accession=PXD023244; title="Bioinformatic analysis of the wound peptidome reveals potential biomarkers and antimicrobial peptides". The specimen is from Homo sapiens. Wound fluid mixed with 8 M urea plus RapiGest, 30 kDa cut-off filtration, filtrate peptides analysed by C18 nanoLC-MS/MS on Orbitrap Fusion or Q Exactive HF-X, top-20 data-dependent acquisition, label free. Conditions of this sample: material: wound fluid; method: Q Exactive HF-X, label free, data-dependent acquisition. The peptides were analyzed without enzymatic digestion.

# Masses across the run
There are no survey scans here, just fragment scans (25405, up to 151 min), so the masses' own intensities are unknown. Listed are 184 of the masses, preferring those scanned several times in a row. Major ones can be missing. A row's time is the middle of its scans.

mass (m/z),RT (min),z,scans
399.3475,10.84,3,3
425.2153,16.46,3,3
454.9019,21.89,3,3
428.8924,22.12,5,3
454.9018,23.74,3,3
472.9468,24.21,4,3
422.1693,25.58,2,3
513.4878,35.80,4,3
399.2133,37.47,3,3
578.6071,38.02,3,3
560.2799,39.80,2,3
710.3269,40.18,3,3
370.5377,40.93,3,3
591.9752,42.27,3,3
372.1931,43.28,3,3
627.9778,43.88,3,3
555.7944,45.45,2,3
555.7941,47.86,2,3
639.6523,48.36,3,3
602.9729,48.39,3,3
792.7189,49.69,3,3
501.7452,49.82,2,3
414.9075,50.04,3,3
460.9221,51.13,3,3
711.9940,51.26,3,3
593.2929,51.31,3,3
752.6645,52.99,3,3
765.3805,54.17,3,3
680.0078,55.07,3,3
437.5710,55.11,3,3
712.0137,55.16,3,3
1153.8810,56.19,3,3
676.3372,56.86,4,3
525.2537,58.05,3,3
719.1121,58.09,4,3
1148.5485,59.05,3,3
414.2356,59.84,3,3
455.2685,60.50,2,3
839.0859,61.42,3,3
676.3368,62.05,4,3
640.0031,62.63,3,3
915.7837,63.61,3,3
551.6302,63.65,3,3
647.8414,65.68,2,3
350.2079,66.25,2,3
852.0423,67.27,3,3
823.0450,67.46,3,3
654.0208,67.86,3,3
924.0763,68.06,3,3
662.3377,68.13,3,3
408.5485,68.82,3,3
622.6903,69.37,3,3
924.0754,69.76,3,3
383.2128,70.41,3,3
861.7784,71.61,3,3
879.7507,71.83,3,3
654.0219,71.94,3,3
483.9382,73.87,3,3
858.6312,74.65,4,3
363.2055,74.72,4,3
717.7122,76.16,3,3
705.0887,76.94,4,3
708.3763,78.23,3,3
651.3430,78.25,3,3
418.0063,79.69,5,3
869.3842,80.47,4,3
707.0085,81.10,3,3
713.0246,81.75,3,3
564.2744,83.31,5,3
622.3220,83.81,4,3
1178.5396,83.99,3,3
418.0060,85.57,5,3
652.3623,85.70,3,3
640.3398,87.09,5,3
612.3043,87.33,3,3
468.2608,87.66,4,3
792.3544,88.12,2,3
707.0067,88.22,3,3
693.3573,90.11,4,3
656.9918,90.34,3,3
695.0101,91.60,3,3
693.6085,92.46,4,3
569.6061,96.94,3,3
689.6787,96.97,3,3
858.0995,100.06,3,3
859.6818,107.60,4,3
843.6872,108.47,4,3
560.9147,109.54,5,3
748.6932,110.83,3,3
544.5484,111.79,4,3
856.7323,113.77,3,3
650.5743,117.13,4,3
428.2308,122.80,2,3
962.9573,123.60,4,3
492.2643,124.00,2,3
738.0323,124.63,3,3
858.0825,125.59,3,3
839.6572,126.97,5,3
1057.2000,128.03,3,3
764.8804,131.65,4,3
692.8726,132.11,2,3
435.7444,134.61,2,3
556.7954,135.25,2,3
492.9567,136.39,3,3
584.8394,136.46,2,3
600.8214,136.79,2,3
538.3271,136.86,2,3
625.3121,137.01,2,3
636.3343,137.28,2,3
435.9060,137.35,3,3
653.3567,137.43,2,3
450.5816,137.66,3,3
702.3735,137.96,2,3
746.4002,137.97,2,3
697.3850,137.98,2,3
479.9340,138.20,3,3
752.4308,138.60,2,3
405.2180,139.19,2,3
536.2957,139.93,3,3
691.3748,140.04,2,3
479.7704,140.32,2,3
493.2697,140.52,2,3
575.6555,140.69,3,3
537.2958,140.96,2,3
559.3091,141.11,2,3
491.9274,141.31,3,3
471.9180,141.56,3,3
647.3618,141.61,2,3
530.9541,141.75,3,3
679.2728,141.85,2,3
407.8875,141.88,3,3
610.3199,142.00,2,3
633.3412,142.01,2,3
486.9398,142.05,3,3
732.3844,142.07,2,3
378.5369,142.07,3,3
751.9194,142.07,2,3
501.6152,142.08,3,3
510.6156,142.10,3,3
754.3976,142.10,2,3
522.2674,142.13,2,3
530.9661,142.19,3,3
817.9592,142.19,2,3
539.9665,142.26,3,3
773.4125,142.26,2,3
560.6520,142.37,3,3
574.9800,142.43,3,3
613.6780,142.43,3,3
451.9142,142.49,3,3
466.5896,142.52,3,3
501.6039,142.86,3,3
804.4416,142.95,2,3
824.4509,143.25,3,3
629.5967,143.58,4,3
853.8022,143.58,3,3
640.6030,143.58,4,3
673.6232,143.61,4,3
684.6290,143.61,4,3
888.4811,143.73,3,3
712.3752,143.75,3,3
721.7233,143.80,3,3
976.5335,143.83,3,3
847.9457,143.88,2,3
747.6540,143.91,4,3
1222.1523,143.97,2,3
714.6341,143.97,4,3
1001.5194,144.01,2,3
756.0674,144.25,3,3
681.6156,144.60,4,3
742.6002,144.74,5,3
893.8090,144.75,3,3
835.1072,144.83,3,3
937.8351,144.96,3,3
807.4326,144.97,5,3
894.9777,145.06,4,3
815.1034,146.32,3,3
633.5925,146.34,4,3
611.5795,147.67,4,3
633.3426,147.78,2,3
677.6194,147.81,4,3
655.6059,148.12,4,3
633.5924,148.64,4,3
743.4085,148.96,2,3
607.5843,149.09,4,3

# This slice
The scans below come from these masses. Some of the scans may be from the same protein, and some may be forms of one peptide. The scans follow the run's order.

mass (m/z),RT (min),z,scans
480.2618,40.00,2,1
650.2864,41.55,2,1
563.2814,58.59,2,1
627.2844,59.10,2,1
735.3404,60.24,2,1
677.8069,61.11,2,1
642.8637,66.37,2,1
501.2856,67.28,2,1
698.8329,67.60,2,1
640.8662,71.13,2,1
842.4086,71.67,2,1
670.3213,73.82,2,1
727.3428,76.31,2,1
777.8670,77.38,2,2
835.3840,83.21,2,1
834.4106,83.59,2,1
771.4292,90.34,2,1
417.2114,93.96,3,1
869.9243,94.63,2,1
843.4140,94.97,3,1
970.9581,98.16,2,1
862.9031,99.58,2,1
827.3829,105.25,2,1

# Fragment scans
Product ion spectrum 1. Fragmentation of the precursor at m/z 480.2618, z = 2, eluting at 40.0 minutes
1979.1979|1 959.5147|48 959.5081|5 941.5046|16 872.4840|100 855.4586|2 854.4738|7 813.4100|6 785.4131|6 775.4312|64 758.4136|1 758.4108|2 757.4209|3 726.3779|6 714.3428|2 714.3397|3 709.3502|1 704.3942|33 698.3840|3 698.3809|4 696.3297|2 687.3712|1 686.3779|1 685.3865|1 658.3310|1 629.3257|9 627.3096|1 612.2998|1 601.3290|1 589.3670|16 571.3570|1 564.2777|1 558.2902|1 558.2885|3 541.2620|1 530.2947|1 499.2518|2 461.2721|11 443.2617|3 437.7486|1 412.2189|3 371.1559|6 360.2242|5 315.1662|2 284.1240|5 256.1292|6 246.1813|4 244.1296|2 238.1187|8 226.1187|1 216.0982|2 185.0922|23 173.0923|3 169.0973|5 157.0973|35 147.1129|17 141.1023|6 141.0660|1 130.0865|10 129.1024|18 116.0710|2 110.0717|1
Ranking: {"SPADKTNVK": 0.99}
Protein: Hemoglobin subunit alpha (HBA1, P69905) (or a close relative)
Assignments: 872.48 = y8, 775.43 = y7, 959.51 = parent, 157.10 = a2, 704.39 = y6, 185.09 = b2, 129.10 = y1-H2O, 147.11 = y1, 589.37 = y5, 461.27 = y4, 130.09 = y1-NH3, 238.12 = b3-H2O, 854.47 = y8-H2O, 785.41 = a8, 371.16 = b4, 141.10 = int(PA-CO), 813.41 = b8, 256.13 = b3, 169.10 = int(PA), 284.12 = int(PAD), 360.22 = y3, 246.18 = y2, 757.42 = y7-H2O, 412.22 = int(PADK), 443.26 = y4-H2O, 499.25 = b5, 216.10 = int(TN), 714.34 = b7, 758.41 = y7-NH3, 244.13 = int(DK), 696.33 = b7-H2O, 855.46 = y8-NH3, 315.17 = int(ADK), 686.38 = y6-H2O, 687.37 = y6-NH3, 627.31 = int(PADKTN), 571.36 = y5-H2O

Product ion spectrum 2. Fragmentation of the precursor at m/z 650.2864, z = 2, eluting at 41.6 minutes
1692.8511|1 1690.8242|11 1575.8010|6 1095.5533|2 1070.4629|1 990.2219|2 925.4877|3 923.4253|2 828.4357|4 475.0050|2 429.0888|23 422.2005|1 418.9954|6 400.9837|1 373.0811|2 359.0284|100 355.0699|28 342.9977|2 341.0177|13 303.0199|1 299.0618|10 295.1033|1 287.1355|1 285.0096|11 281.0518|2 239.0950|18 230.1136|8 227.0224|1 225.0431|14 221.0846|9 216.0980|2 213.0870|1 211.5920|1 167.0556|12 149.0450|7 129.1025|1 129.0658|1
Ranking: {"TNAVAHVDDM[Oxidation]PN": 0.90}
Protein: Hemoglobin subunit alpha (HBA1, P69905) (or a close relative)
Assignments: 230.11 = y2, 923.43 = b9, 216.10 = b2, 213.09 = y2-NH3, 1070.46 = b10, 287.14 = b3

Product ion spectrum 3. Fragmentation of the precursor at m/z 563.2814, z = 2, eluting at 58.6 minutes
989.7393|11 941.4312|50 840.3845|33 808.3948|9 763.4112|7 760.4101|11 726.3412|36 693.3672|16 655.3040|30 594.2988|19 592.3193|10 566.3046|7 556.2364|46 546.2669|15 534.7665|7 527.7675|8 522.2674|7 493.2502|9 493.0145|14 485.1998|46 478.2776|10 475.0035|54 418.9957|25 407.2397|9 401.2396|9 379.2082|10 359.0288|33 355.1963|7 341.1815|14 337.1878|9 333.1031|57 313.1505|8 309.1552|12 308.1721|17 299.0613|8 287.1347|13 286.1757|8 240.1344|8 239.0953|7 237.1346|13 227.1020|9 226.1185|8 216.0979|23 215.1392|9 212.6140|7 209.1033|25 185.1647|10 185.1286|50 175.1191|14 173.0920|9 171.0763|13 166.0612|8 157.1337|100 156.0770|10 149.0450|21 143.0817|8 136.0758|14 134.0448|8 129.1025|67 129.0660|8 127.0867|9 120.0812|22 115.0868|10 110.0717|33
Ranking: {"ALTNAVAHVDD": 0.99}
Protein: Hemoglobin subunit alpha (HBA1, P69905) (or a close relative)
Assignments: 157.13 = a2, 185.13 = b2, 941.43 = y9, 485.20 = y4, 556.24 = y5, 726.34 = y7, 110.07 = imm H, 840.38 = y8, 655.30 = y6, 308.17 = int(VAH), 287.13 = int(TNA), 760.41 = b8-H2O, 379.21 = int(AVAH), 407.24 = int(VAHV), 286.18 = b3, 527.77 = y10 2+, 134.04 = y1

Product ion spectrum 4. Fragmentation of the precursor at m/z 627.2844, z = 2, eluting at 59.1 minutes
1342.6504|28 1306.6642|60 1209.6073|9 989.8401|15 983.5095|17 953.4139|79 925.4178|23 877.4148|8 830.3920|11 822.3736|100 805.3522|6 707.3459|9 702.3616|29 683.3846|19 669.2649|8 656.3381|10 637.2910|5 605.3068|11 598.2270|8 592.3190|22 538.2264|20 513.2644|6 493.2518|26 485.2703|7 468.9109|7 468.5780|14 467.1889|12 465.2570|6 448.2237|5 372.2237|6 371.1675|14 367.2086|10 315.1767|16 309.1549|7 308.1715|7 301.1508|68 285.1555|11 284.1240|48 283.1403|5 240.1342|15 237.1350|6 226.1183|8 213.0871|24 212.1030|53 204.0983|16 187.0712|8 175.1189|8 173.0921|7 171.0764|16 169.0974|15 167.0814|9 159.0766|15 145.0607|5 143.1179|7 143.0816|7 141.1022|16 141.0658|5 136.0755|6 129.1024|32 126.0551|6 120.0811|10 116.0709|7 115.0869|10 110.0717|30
Ranking: {"NAVAHVDDMPNA": 0.99}
Protein: Hemoglobin subunit alpha (HBA1, P69905) (or a close relative)
Assignments: 822.37 = b8, 953.41 = b9, 301.15 = y3, 284.12 = y3-NH3, 110.07 = imm H, 493.25 = b5, 925.42 = a9, 592.32 = b6, 204.10 = y2, 467.19 = int(HVDD), 285.16 = b3, 707.35 = b7, 187.07 = y2-NH3, 308.17 = int(VAH), 465.26 = a5, 805.35 = b8-NH3, 283.14 = y3-H2O

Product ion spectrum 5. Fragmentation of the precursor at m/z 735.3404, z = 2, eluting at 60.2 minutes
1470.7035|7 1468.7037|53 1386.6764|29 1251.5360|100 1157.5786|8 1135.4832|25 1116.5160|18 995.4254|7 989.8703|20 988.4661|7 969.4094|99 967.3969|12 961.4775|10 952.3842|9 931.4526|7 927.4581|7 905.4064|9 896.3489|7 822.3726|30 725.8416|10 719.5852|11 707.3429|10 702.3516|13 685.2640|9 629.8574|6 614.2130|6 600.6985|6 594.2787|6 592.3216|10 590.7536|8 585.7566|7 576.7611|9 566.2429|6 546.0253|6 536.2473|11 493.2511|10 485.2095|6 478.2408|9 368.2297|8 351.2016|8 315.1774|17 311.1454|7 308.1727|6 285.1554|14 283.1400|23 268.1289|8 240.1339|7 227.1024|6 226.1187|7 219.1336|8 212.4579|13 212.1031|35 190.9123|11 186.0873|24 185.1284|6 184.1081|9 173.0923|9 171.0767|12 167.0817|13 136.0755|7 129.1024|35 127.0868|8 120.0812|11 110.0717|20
Relative to scan 4, the neutral mass is about 216.11 Da heavier. Shared peaks include that scan's b3, b5, b6, b7 and b8.
Ranking: {"NAVAHVDDM[Oxidation]PNALS": 0.99}
Protein: Hemoglobin subunit alpha (HBA1, P69905) (or a close relative)
Assignments: 1251.54 = b12, 969.41 = b9, 822.37 = b8, 186.09 = b2, 283.14 = int(PNA), 110.07 = imm H, 285.16 = b3, 493.25 = b5, 707.34 = b7, 592.32 = b6, 952.38 = b9-NH3, 905.41 = b9-CH4SO, 268.13 = b3-NH3, 590.75 = b11 2+, 219.13 = y2, 485.21 = b9 2+, 308.17 = int(VAH)

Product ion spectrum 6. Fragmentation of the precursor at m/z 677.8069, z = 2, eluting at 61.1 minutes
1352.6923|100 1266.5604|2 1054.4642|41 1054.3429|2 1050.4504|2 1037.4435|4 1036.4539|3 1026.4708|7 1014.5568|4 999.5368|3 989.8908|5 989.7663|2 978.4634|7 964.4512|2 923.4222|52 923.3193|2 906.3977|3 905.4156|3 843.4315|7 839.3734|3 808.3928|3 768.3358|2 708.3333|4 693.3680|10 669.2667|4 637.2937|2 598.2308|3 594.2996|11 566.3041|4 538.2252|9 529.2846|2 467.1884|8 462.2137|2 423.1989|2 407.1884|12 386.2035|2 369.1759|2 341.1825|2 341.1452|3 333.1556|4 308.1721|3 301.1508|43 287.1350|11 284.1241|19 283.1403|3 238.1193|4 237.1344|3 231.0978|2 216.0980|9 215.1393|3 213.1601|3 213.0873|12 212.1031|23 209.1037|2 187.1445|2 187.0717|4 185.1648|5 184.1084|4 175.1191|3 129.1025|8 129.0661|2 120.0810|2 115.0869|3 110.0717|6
Compared with scan 4, this peptide measures about 101.05 Da heavier. Shared peaks include that scan's y3. Shifted by that mass: scan 4's b3 to 386.20 (b4 here), b5 to 594.30 (b6 here), b6 to 693.37 (b7 here), b7 to 808.39 (b8 here), b8 to 923.42 (b9 here).
Ranking: {"TNAVAHVDDMPNA": 0.99}
Protein: Hemoglobin subunit alpha (HBA1, P69905) (or a close relative)
Assignments: 923.42 = b9, 301.15 = y3, 1054.46 = b10, 212.10 = int(PN), 284.12 = y3-NH3, 287.14 = b3, 594.30 = b6, 693.37 = b7, 216.10 = b2, 467.19 = int(HVDD), 1026.47 = a10, 110.07 = imm H, 184.11 = int(PN-CO), 187.07 = y2-NH3, 566.30 = a6, 1037.44 = b10-NH3, 808.39 = b8, 905.42 = b9-H2O, 283.14 = y3-H2O, 906.40 = b9-NH3, 237.13 = int(HV), 1036.45 = b10-H2O, 308.17 = int(VAH), 209.10 = int(AH), 369.18 = b4-NH3, 386.20 = b4, 462.21 = b9 2+, 423.20 = int(AHVD)

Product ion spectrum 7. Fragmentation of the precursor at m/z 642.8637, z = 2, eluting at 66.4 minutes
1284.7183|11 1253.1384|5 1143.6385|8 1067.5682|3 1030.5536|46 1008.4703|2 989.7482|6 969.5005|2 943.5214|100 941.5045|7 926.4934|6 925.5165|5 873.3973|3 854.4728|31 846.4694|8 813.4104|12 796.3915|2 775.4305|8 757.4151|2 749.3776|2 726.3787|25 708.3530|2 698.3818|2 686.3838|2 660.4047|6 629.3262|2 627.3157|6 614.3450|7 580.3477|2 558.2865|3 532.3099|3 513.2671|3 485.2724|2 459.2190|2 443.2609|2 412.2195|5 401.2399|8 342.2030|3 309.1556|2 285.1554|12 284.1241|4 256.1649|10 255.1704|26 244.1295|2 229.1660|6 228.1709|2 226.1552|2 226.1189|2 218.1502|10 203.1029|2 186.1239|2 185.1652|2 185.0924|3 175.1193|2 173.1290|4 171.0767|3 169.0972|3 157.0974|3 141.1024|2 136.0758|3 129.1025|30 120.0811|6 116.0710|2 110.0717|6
Ranking: {"[Acetyl]-VLSPADKTNVKA": 0.99}
Protein: Hemoglobin subunit alpha (HBA1, P69905) (or a close relative)
Assignments: 943.52 = y9, 1030.55 = y10, 255.17 = b2, 1284.72 = parent, 218.15 = y2, 1143.64 = y11, 846.47 = y8, 775.43 = y7, 660.40 = y6, 926.49 = y9-NH3, 925.52 = y9-H2O, 412.22 = int(PADK), 284.12 = int(PAD), 169.10 = int(PA), 342.20 = b3, 185.09 = int(SP), 532.31 = y5, 157.10 = int(SP-CO), 513.27 = int(PADKT), 1067.57 = b10, 244.13 = int(DK), 443.26 = int(KTNV), 228.17 = int(VK), 141.10 = int(PA-CO), 757.42 = y7-H2O, 459.22 = int(DKTN)

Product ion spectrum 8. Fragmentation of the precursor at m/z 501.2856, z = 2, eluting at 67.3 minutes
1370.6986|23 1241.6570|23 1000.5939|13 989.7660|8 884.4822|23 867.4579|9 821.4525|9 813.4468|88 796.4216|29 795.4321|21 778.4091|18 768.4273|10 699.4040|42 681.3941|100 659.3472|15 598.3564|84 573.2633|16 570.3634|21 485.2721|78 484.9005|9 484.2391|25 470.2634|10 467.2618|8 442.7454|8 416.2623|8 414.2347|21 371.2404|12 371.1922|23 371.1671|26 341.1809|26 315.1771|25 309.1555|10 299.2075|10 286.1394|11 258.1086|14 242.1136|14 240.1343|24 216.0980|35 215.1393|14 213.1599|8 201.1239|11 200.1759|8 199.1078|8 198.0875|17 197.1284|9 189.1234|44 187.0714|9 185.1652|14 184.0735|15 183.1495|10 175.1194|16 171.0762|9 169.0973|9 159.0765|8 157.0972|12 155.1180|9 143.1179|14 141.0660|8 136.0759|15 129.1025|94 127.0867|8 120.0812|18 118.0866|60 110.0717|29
Ranking: {"KVADALTNAV": 0.98}
Protein: Hemoglobin subunit alpha (HBA1, P69905) (or a close relative)
Assignments: 681.39 = b7-H2O, 813.45 = b8, 598.36 = b6, 485.27 = b5, 118.09 = y1, 189.12 = y2, 699.40 = b7, 216.10 = int(TN), 796.42 = b8-NH3, 884.48 = b9, 371.19 = int(ADAL), 570.36 = a6, 795.43 = b8-H2O, 414.23 = b4, 198.09 = int(TN-H2O), 215.14 = int(LT), 258.11 = int(ADA), 286.14 = y3-NH3, 299.21 = b3, 197.13 = int(LT-H2O), 187.07 = int(AD), 867.46 = b9-NH3, 200.18 = a2, 159.08 = int(AD-CO), 442.75 = b9 2+, 467.26 = b5-H2O

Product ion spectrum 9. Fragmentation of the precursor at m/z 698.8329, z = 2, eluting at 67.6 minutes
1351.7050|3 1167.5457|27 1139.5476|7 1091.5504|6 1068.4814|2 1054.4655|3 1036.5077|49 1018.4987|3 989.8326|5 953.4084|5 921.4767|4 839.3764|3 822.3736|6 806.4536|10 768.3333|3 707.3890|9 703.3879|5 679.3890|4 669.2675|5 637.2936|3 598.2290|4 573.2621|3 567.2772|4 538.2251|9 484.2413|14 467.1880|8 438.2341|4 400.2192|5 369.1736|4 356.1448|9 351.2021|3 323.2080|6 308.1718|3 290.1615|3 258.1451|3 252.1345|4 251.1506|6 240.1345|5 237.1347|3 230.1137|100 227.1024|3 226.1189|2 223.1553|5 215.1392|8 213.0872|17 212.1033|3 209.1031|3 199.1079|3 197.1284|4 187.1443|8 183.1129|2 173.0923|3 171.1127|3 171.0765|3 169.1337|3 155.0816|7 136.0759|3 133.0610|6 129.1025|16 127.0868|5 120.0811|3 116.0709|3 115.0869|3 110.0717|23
Ranking: {"LTNAVAHVDDMPN": 0.99}
Protein: Hemoglobin subunit alpha (HBA1, P69905) (or a close relative)
Assignments: 230.11 = y2, 1036.51 = b10, 1167.55 = b11, 110.07 = imm H, 213.09 = y2-NH3, 806.45 = b8, 707.39 = b7, 467.19 = int(HVDD), 187.14 = a2, 215.14 = b2, 1139.55 = a11, 133.06 = y1, 400.22 = b4, 921.48 = b9, 197.13 = b2-H2O, 679.39 = a7, 209.10 = int(AH), 212.10 = y2-H2O, 308.17 = int(VAH), 237.13 = int(HV), 1018.50 = b10-H2O, 171.11 = int(AV), 1068.48 = y10

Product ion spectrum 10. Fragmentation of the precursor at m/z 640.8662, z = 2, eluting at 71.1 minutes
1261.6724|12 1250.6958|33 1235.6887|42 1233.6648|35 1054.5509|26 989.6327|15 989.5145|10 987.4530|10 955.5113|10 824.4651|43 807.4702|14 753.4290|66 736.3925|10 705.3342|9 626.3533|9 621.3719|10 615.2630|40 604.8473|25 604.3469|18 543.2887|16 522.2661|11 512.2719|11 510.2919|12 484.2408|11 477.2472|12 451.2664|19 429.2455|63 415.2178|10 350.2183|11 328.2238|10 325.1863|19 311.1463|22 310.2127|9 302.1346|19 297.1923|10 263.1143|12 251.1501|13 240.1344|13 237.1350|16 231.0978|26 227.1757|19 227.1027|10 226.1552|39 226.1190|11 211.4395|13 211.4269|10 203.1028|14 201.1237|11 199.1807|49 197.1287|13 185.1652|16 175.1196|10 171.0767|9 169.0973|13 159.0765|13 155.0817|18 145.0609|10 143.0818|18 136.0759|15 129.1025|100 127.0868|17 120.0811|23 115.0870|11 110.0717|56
Ranking: {"LLTEAPLNPKAN": 0.99}
Protein: Actin, aortic smooth muscle (ACTA2, P62736) (or a close relative)
Assignments: 753.43 = y7, 429.25 = y4, 199.18 = a2, 824.47 = y8, 1054.55 = y10, 325.19 = int(PLN), 302.13 = int(TEA), 227.18 = b2, 543.29 = y5, 510.29 = b5-H2O, 736.39 = y7-NH3, 415.22 = int(LTEA), 297.19 = int(PKA), 621.37 = int(PLNPKA), 328.22 = b3, 310.21 = b3-H2O

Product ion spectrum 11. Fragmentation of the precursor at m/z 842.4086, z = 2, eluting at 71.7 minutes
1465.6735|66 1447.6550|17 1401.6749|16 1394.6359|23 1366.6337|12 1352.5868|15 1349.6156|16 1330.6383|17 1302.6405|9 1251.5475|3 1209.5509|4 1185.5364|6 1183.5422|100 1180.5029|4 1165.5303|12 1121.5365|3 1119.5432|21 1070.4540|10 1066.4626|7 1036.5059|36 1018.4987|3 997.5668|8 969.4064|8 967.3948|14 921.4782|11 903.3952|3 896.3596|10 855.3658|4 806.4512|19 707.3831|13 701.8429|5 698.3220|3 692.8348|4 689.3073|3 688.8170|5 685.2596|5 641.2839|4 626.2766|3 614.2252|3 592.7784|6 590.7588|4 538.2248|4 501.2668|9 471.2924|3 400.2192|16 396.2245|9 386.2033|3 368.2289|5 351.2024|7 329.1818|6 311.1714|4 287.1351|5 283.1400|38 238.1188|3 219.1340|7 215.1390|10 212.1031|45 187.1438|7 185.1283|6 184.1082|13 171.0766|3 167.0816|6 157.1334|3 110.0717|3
Compared with scan 5, the neutral mass is about 214.14 Da heavier. Shared peaks include that scan's y2. Moved by the same mass: scan 5's b2 to 400.22 (b4 here), b5 to 707.38 (b7 here), b6 to 806.45 (b8 here), b7 to 921.48 (b9 here), b8 to 1036.51 (b10 here).
Ranking: {"LTNAVAHVDDM[Oxidation]PNALS": 0.99}
Protein: Hemoglobin subunit alpha (HBA1, P69905) (or a close relative)
Assignments: 1183.54 = b11, 1465.67 = b14, 212.10 = int(PN), 283.14 = int(PNA), 1036.51 = b10, 1394.64 = b13, 1119.54 = b11-CH4SO, 806.45 = b8, 1330.64 = b13-CH4SO, 1447.66 = b14-H2O, 400.22 = b4, 1401.67 = b14-CH4SO, 707.38 = b7, 184.11 = int(PN-CO), 1366.63 = a13, 1165.53 = b11-H2O, 921.48 = b9, 215.14 = b2, 501.27 = y5, 396.22 = int(PNAL), 219.13 = y2, 187.14 = a2, 185.13 = int(AL), 329.18 = b3, 287.14 = int(TNA), 688.82 = b13-H2O 2+, 311.17 = b3-H2O, 386.20 = y4-H2O, 157.13 = int(AL-CO), 110.07 = imm H, 689.31 = b13-NH3 2+, 1018.50 = b10-H2O

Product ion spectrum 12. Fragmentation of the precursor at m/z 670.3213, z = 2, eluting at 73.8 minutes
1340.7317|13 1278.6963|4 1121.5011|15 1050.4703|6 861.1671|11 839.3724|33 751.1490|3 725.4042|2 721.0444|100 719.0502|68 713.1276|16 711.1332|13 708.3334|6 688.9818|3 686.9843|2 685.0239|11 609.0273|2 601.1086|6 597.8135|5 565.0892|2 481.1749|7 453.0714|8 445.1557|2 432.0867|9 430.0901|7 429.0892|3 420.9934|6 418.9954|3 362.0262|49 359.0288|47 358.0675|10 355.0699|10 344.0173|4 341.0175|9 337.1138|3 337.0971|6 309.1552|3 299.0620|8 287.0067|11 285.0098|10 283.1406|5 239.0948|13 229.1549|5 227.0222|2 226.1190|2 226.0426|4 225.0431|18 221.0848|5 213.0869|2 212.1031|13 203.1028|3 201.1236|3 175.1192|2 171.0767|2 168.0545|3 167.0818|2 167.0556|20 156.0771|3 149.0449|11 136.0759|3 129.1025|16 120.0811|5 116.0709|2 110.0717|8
Compared with scan 11, this peptide measures about 344.17 Da lighter. Shifted by that mass: scan 11's b11 to 839.37 (b8 here), b13 to 1050.47 (b10 here), b14 to 1121.50 (b11 here).
Ranking: {"AVAHVDDMPNALS": 0.90}
Protein: Hemoglobin subunit alpha (HBA1, P69905) (or a close relative)
Assignments: 839.37 = b8, 1121.50 = b11, 110.07 = imm H, 708.33 = b7, 1050.47 = b10, 201.12 = y2-H2O

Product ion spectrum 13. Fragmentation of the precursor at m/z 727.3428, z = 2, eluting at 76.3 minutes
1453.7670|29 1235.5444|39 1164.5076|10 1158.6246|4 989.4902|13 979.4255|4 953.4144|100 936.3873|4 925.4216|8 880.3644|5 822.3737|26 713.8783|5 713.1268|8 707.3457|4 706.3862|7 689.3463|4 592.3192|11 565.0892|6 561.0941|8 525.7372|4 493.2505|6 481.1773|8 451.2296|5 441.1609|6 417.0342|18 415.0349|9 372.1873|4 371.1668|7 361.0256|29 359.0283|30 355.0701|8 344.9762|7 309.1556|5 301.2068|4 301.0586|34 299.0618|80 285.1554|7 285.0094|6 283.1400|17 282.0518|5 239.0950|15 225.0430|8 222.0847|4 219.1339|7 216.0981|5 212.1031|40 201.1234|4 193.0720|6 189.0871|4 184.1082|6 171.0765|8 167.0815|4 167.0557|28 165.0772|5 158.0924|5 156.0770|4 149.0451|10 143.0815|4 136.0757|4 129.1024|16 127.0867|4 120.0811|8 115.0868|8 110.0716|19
Relative to scan 5, this peptide measures about 16.00 Da lighter. Shared peaks include that scan's b3, b5, b6, b7, b8 and y2. Shifted by that mass: scan 5's b9 to 953.41, b12 to 1235.54.
Ranking: {"NAVAHVDDMPNALS": 0.99}
Protein: Hemoglobin subunit alpha (HBA1, P69905) (or a close relative)
Assignments: 953.41 = b9, 1235.54 = b12, 822.37 = b8, 110.07 = imm H, 283.14 = int(PNA), 592.32 = b6, 1164.51 = b11, 925.42 = a9, 219.13 = y2, 285.16 = b3, 493.25 = b5, 158.09 = a2, 201.12 = y2-H2O, 707.35 = b7, 525.74 = b10 2+, 936.39 = b9-NH3

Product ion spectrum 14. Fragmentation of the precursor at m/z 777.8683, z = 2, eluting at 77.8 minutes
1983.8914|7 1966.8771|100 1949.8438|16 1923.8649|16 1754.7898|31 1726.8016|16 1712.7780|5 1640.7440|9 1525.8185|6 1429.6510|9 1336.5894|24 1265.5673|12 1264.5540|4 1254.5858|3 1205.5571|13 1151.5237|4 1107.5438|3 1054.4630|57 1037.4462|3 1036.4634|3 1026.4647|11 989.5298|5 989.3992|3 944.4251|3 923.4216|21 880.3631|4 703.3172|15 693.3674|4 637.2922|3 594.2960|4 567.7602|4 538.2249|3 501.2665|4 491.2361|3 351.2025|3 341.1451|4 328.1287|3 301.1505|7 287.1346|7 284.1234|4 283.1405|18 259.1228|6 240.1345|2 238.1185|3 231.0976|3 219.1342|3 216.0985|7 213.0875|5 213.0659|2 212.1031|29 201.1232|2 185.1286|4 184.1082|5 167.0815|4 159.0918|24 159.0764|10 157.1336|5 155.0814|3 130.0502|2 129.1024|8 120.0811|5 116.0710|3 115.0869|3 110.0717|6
Compared with scan 13, the neutral mass is about 101.05 Da heavier. The peaks in common include that scan's y2. Moved by the same mass: that scan's b5 to 594.30 (b6 here), b6 to 693.37 (b7 here), b8 to 923.42 (b9 here), b9 to 1054.46 (b10 here), b11 to 1265.57 (b12 here).
Ranking: {"TNAVAHVDDMPNALS": 0.99}
Protein: Hemoglobin subunit alpha (HBA1, P69905) (or a close relative)
Assignments: 1054.46 = b10, 1336.59 = b13, 923.42 = b9, 283.14 = int(PNA), 1265.57 = b12, 1026.46 = a10, 287.13 = b3, 216.10 = b2, 110.07 = imm H, 693.37 = b7, 594.30 = b6, 1151.52 = b11, 501.27 = y5, 219.13 = y2, 201.12 = y2-H2O

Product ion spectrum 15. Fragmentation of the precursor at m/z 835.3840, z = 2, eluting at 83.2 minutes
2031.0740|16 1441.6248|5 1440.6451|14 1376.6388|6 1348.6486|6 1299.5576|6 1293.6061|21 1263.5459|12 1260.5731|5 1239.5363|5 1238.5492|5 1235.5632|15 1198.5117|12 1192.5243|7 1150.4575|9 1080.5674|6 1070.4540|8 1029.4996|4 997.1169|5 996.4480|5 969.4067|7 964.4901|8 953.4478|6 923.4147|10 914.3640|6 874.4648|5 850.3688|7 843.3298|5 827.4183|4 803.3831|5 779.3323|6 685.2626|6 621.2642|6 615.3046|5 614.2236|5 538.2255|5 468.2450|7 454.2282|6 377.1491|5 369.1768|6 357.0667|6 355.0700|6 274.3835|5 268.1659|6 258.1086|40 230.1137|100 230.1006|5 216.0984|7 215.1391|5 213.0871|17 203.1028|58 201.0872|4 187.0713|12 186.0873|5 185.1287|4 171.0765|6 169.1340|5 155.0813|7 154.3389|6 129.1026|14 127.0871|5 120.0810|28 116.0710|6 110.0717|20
Against scan 2, the neutral mass is about 370.20 Da heavier. The peaks in common include scan 2's y2. Shifted by that mass: scan 2's b9 to 1293.61 (b13 here), b10 to 1440.65 (b14 here).
Ranking: {"ADALTNAVAHVDDM[Oxidation]PN": 0.99}
Protein: Hemoglobin subunit alpha (HBA1, P69905) (or a close relative)
Assignments: 230.11 = y2, 258.11 = b3, 1293.61 = b13, 110.07 = imm H, 213.09 = y2-NH3, 1235.56 = y12-CH4SO, 1440.65 = b14, 1198.51 = y11, 187.07 = b2, 964.49 = b10, 850.37 = y8-CH4SO, 216.10 = int(TN), 914.36 = y8, 1299.56 = y12, 779.33 = y7-CH4SO, 1348.65 = y13-CH4SO, 1376.64 = b14-CH4SO, 454.23 = b5-H2O, 377.15 = y3, 186.09 = int(NA), 215.14 = int(LT), 803.38 = parent-CH4SO 2+, 843.33 = y7, 185.13 = int(AL), 827.42 = b9

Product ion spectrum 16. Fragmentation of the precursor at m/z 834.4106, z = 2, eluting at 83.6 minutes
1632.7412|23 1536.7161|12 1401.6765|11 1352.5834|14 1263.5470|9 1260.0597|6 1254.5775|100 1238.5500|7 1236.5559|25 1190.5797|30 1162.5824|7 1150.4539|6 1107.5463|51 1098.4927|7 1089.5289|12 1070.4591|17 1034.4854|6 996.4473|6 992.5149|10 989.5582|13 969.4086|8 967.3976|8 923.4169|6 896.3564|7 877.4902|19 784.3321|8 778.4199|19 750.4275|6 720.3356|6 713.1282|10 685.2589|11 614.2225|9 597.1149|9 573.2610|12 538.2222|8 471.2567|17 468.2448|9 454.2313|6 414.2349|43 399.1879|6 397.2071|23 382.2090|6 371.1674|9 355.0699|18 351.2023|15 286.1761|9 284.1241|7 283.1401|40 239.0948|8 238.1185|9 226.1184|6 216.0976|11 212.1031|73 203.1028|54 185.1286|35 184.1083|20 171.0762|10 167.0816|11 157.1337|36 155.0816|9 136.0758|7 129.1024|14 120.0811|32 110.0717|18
Against scan 3, this peptide measures about 542.26 Da heavier. Shared peaks include that scan's b2 and b3. Moved by the same mass: that scan's y5 to 1098.49 (y10 here).
Ranking: {"ALTNAVAHVDDM[Oxidation]PNAL": 0.99}
Protein: Hemoglobin subunit alpha (HBA1, P69905) (or a close relative)
Assignments: 1254.58 = b12, 212.10 = int(PN), 1107.55 = b11, 414.23 = y4, 283.14 = int(PNA), 157.13 = a2, 185.13 = b2, 1190.58 = b12-CH4SO, 397.21 = y4-NH3, 184.11 = int(PN-CO), 778.42 = b8, 877.49 = b9, 110.07 = imm H, 471.26 = b5, 1536.72 = b15, 1089.53 = b11-H2O, 1401.68 = b14-CH4SO, 216.10 = int(TN), 992.51 = b10, 286.18 = b3, 1098.49 = y10, 750.43 = a8, 1034.49 = y10-CH4SO, 454.23 = b5-NH3, 382.21 = b4-H2O

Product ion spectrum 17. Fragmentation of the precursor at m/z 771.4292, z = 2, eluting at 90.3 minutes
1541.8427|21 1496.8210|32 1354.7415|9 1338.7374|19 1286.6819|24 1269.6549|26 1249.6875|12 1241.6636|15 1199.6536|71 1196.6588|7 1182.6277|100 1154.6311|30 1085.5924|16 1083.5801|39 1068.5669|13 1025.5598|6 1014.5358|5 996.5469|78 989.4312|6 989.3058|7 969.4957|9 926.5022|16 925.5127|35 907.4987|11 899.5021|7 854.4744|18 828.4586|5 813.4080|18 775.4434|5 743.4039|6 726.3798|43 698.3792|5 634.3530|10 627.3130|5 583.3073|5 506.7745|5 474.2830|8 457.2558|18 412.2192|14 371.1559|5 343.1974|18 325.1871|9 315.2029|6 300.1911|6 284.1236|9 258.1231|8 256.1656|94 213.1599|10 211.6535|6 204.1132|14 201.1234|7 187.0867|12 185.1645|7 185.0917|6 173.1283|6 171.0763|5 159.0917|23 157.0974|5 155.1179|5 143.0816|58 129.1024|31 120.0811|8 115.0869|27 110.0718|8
Ranking: {"PADKTNVKAAWGKVG": 0.99}
Protein: Hemoglobin subunit alpha (HBA1, P69905) (or a close relative)
Assignments: 1182.63 = b11, 996.55 = b10, 726.38 = b7, 925.51 = b9, 1154.63 = a11, 159.09 = imm W, 1541.84 = parent, 854.47 = b8, 343.20 = y4-NH3, 457.26 = int(KAAW), 412.22 = b4, 907.50 = b9-H2O, 284.12 = b3, 627.31 = b6, 583.31 = b11-NH3 2+, 157.10 = y2-H2O, 698.38 = a7

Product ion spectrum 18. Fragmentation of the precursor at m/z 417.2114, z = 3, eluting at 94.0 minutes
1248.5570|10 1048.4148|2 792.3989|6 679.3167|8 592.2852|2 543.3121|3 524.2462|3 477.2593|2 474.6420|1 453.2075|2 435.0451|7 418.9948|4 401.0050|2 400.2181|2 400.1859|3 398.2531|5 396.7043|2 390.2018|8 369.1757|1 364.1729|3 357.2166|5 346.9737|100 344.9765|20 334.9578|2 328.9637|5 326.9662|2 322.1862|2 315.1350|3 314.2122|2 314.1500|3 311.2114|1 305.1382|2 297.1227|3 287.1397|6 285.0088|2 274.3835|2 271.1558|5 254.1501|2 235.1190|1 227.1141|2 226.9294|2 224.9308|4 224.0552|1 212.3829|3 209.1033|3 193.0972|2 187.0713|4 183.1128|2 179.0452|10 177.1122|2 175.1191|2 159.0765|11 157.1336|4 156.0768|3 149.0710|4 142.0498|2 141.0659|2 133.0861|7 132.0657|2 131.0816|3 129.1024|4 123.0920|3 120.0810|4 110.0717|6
Ranking: {"GALSELSDLHAH": 0.90}
Protein: Hemoglobin subunit alpha (HBA, P01966, Bos taurus) (or a close relative), a common contaminant
Assignments: 679.32 = y6, 110.07 = imm H, 792.40 = y7, 209.10 = y2-H2O, 156.08 = y1, 364.17 = y3, 227.11 = y2, 592.29 = y5, 396.70 = y7 2+, 477.26 = y4

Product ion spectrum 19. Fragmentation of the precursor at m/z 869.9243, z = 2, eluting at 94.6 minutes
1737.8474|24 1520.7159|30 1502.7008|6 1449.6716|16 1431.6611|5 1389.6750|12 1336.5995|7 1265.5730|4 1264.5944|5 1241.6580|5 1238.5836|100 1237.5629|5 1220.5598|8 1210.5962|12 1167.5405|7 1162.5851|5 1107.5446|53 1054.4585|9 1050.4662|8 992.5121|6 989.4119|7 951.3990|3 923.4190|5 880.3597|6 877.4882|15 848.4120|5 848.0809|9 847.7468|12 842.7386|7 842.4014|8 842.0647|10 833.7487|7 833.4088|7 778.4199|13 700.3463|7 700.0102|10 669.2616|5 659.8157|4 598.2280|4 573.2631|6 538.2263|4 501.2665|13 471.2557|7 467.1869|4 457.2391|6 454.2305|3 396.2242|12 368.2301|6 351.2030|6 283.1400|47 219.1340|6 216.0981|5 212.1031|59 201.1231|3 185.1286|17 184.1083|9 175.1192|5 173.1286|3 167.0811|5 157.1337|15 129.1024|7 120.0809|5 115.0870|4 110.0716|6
Compared with scan 14, this peptide measures about 184.11 Da heavier. The peaks in common include that scan's y2 and y5. Moved by the same mass: that scan's b3 to 471.26 (b5 here), b6 to 778.42 (b8 here), b7 to 877.49 (b9 here), b9 to 1107.54 (b11 here), b10 to 1238.58 (b12 here).
Ranking: {"ALTNAVAHVDDMPNALS": 0.99}
Protein: Hemoglobin subunit alpha (HBA1, P69905) (or a close relative)
Assignments: 1238.58 = b12, 212.10 = int(PN), 1107.54 = b11, 283.14 = int(PNA), 1520.72 = b15, 185.13 = b2, 1449.67 = b14, 877.49 = b9, 157.13 = a2, 501.27 = y5, 778.42 = b8, 1210.60 = a12, 396.22 = int(PNAL), 184.11 = int(PN-CO), 471.26 = b5, 219.13 = y2, 1502.70 = b15-H2O, 992.51 = b10, 110.07 = imm H, 216.10 = int(TN), 1431.66 = b14-H2O, 467.19 = int(HVDD), 454.23 = b5-NH3, 201.12 = y2-H2O

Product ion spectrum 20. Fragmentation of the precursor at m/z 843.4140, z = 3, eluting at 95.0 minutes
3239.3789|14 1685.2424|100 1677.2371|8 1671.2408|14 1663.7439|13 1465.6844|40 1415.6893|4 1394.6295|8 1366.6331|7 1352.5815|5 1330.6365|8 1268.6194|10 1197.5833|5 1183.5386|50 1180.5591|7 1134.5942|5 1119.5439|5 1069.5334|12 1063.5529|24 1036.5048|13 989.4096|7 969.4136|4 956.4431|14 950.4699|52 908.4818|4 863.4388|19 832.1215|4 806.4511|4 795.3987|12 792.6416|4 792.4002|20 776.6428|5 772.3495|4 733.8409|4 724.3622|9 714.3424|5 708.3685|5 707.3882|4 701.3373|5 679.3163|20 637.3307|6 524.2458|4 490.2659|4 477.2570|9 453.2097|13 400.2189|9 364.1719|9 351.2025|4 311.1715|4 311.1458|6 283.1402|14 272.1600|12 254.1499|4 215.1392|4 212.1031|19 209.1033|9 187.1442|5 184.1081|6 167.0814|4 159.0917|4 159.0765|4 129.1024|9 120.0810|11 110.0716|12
Against scan 11, this peptide measures about 844.42 Da heavier. The peaks in common include scan 11's b2, b4, b7, b8, b10, b11, b13 and b14. Moved by the same mass: that scan's y2 to 1063.55 (y10 here).
Ranking: {"LTNAVAHVDDM[Oxidation]PNALSALSDLHAH": 0.99}
Protein: Hemoglobin subunit alpha (HBA1, P69905) (or a close relative)
Assignments: 950.47 = y9, 1183.54 = b11, 1465.68 = b14, 1063.55 = y10, 792.40 = y7, 679.32 = y6, 212.10 = int(PN), 863.44 = y8, 283.14 = int(PNA), 453.21 = int(SDLH), 1036.50 = b10, 110.07 = imm H, 272.16 = int(ALS), 477.26 = y4, 364.17 = y3, 400.22 = b4, 209.10 = y2-H2O, 1330.64 = b13-CH4SO, 1394.63 = b13, 184.11 = int(PN-CO), 187.14 = a2, 1134.59 = y11, 1119.54 = b11-CH4SO, 215.14 = b2, 159.08 = int(SA), 254.15 = int(ALS-H2O), 707.39 = b7, 311.17 = b3-H2O, 806.45 = b8

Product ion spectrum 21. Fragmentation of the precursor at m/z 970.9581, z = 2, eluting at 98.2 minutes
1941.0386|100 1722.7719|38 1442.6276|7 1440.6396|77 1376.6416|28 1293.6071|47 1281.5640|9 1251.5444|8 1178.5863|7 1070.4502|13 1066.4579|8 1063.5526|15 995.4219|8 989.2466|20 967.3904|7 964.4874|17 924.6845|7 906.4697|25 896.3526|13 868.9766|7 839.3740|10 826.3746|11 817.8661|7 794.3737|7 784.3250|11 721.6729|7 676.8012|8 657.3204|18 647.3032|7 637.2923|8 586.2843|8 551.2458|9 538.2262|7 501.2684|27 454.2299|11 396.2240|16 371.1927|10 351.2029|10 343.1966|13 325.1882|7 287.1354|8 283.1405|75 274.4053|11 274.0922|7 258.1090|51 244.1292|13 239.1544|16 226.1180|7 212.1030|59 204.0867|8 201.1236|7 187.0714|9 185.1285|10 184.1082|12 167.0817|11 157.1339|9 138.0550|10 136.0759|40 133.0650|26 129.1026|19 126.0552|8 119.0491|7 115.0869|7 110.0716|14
Against scan 11, the neutral mass is about 257.10 Da heavier. Shared peaks include scan 11's y5. Shifted by that mass: scan 11's b3 to 586.28 (b6 here), b4 to 657.32 (b7 here), b7 to 964.49 (b10 here), b8 to 1063.55 (b11 here), b9 to 1178.59 (b12 here).
Ranking: {"ADALTNAVAHVDDM[Oxidation]PNALS": 0.99}
Protein: Hemoglobin subunit alpha (HBA1, P69905) (or a close relative)
Assignments: 1440.64 = b14, 283.14 = int(PNA), 258.11 = b3, 1293.61 = b13, 1722.77 = b17, 1376.64 = b14-CH4SO, 501.27 = y5, 657.32 = b7, 964.49 = b10, 396.22 = int(PNAL), 1063.55 = b11, 110.07 = imm H, 343.20 = a4, 826.37 = b16 2+, 454.23 = b5-H2O, 371.19 = b4, 187.07 = b2, 287.14 = int(TNA), 586.28 = b6, 817.87 = b16-NH3 2+, 1178.59 = b12, 647.30 = b13 2+, 201.12 = y2-H2O

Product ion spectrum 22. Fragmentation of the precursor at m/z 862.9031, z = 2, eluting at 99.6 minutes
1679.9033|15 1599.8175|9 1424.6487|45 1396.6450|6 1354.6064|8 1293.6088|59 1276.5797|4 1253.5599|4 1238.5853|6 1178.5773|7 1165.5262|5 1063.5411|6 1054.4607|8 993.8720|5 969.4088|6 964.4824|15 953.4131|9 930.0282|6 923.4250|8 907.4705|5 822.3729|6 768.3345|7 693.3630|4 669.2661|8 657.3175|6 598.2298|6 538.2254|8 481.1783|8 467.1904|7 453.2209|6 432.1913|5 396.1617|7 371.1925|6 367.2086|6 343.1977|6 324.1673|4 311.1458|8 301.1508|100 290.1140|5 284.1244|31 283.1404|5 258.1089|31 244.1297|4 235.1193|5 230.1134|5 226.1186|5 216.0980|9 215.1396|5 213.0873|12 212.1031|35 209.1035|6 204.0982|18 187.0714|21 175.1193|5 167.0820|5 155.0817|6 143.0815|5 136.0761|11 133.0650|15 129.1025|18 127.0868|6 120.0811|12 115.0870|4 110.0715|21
Compared with scan 6, the neutral mass is about 370.19 Da heavier. Shared peaks include that scan's y3. Shifted by that mass: scan 6's b3 to 657.32 (b7 here), b6 to 964.48 (b10 here), b8 to 1178.58 (b12 here), b9 to 1293.61 (b13 here), b10 to 1424.65 (b14 here).
Ranking: {"ADALTNAVAHVDDMPNA": 0.99}
Protein: Hemoglobin subunit alpha (HBA1, P69905) (or a close relative)
Assignments: 301.15 = y3, 1293.61 = b13, 1424.65 = b14, 212.10 = int(PN), 284.12 = y3-NH3, 258.11 = b3, 110.07 = imm H, 187.07 = b2, 204.10 = y2, 964.48 = b10, 216.10 = int(TN), 1354.61 = y13, 467.19 = int(HVDD), 1178.58 = b12, 969.41 = y9, 343.20 = a4, 371.19 = b4, 1396.65 = a14, 657.32 = b7, 209.10 = int(AH), 230.11 = a3, 432.19 = y4, 283.14 = y3-H2O, 215.14 = int(LT), 1253.56 = y12, 1276.58 = b13-NH3

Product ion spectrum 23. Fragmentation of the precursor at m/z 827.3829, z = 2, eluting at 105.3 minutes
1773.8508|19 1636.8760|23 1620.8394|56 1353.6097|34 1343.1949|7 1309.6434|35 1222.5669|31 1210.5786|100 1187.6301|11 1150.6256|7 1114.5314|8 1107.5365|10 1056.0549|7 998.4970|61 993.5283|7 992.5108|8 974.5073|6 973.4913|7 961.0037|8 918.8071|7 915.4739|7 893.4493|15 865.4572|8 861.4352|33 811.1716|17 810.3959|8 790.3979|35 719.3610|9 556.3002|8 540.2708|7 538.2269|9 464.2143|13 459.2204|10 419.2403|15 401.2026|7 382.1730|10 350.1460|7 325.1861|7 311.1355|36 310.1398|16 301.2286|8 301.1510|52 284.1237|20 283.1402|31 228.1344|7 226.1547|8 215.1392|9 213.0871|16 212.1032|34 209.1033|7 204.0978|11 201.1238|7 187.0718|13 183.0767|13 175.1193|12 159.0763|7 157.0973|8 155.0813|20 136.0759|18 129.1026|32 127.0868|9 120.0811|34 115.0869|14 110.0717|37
Relative to scan 22, the neutral mass is about 71.04 Da lighter. Shared peaks include that scan's y2 and y3. Moved by the same mass: scan 22's b3 to 187.07 (b2 here), b10 to 893.45 (b9 here), b12 to 1107.54 (b11 here), b13 to 1222.57 (b12 here), b14 to 1353.61 (b13 here).
Ranking: {"DALTNAVAHVDDMPNA": 0.99}
Protein: Hemoglobin subunit alpha (HBA1, P69905) (or a close relative)
Assignments: 301.15 = y3, 110.07 = imm H, 1353.61 = b13, 283.14 = y3-H2O, 1222.57 = b12, 284.12 = y3-NH3, 893.45 = b9, 187.07 = b2, 204.10 = y2, 1107.54 = b11, 992.51 = b10, 865.46 = a9, 401.20 = b4, 159.08 = a2, 974.51 = b10-H2O

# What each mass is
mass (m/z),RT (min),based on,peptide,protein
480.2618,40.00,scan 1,SPADKTNVK,HBA1 (or a close relative)
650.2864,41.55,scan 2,TNAVAHVDDM[Oxidation]PN,HBA1 (or a close relative)
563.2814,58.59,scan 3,ALTNAVAHVDD,HBA1 (or a close relative)
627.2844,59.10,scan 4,NAVAHVDDMPNA,HBA1 (or a close relative)
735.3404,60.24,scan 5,NAVAHVDDM[Oxidation]PNALS,HBA1 (or a close relative)
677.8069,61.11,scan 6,TNAVAHVDDMPNA,HBA1 (or a close relative)
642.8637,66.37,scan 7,[Acetyl]-VLSPADKTNVKA,HBA1 (or a close relative)
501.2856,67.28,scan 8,KVADALTNAV,HBA1 (or a close relative)
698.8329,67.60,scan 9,LTNAVAHVDDMPN,HBA1 (or a close relative)
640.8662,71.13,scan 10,LLTEAPLNPKAN,ACTA2 (or a close relative)
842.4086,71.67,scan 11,LTNAVAHVDDM[Oxidation]PNALS,HBA1 (or a close relative)
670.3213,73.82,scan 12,AVAHVDDMPNALS,HBA1 (or a close relative)
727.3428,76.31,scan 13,NAVAHVDDMPNALS,HBA1 (or a close relative)
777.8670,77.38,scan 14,TNAVAHVDDMPNALS,HBA1 (or a close relative)
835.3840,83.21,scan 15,ADALTNAVAHVDDM[Oxidation]PN,HBA1 (or a close relative)
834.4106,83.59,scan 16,ALTNAVAHVDDM[Oxidation]PNAL,HBA1 (or a close relative)
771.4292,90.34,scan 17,PADKTNVKAAWGKVG,HBA1 (or a close relative)
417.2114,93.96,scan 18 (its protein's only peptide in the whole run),GALSELSDLHAH,"HBA of Bos taurus (or a close relative), a contaminant (rests on one peptide)"
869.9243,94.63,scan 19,ALTNAVAHVDDMPNALS,HBA1 (or a close relative)
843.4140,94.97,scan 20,LTNAVAHVDDM[Oxidation]PNALSALSDLHAH,HBA1 (or a close relative)
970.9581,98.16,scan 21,ADALTNAVAHVDDM[Oxidation]PNALS,HBA1 (or a close relative)
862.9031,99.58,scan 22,ADALTNAVAHVDDMPNA,HBA1 (or a close relative)
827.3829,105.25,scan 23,DALTNAVAHVDDMPNA,HBA1 (or a close relative)

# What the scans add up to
- Scans 1, 2, 3, 4, 5, 6, 7, 8, 9, 11, 12, 13, 14, 15, 16, 17, 19, 20, 21, 22 and 23: 20 peptides of Hemoglobin subunit alpha (HBA1, P69905). These scans cover residues 2-19 and 62-90 of its 142 residues.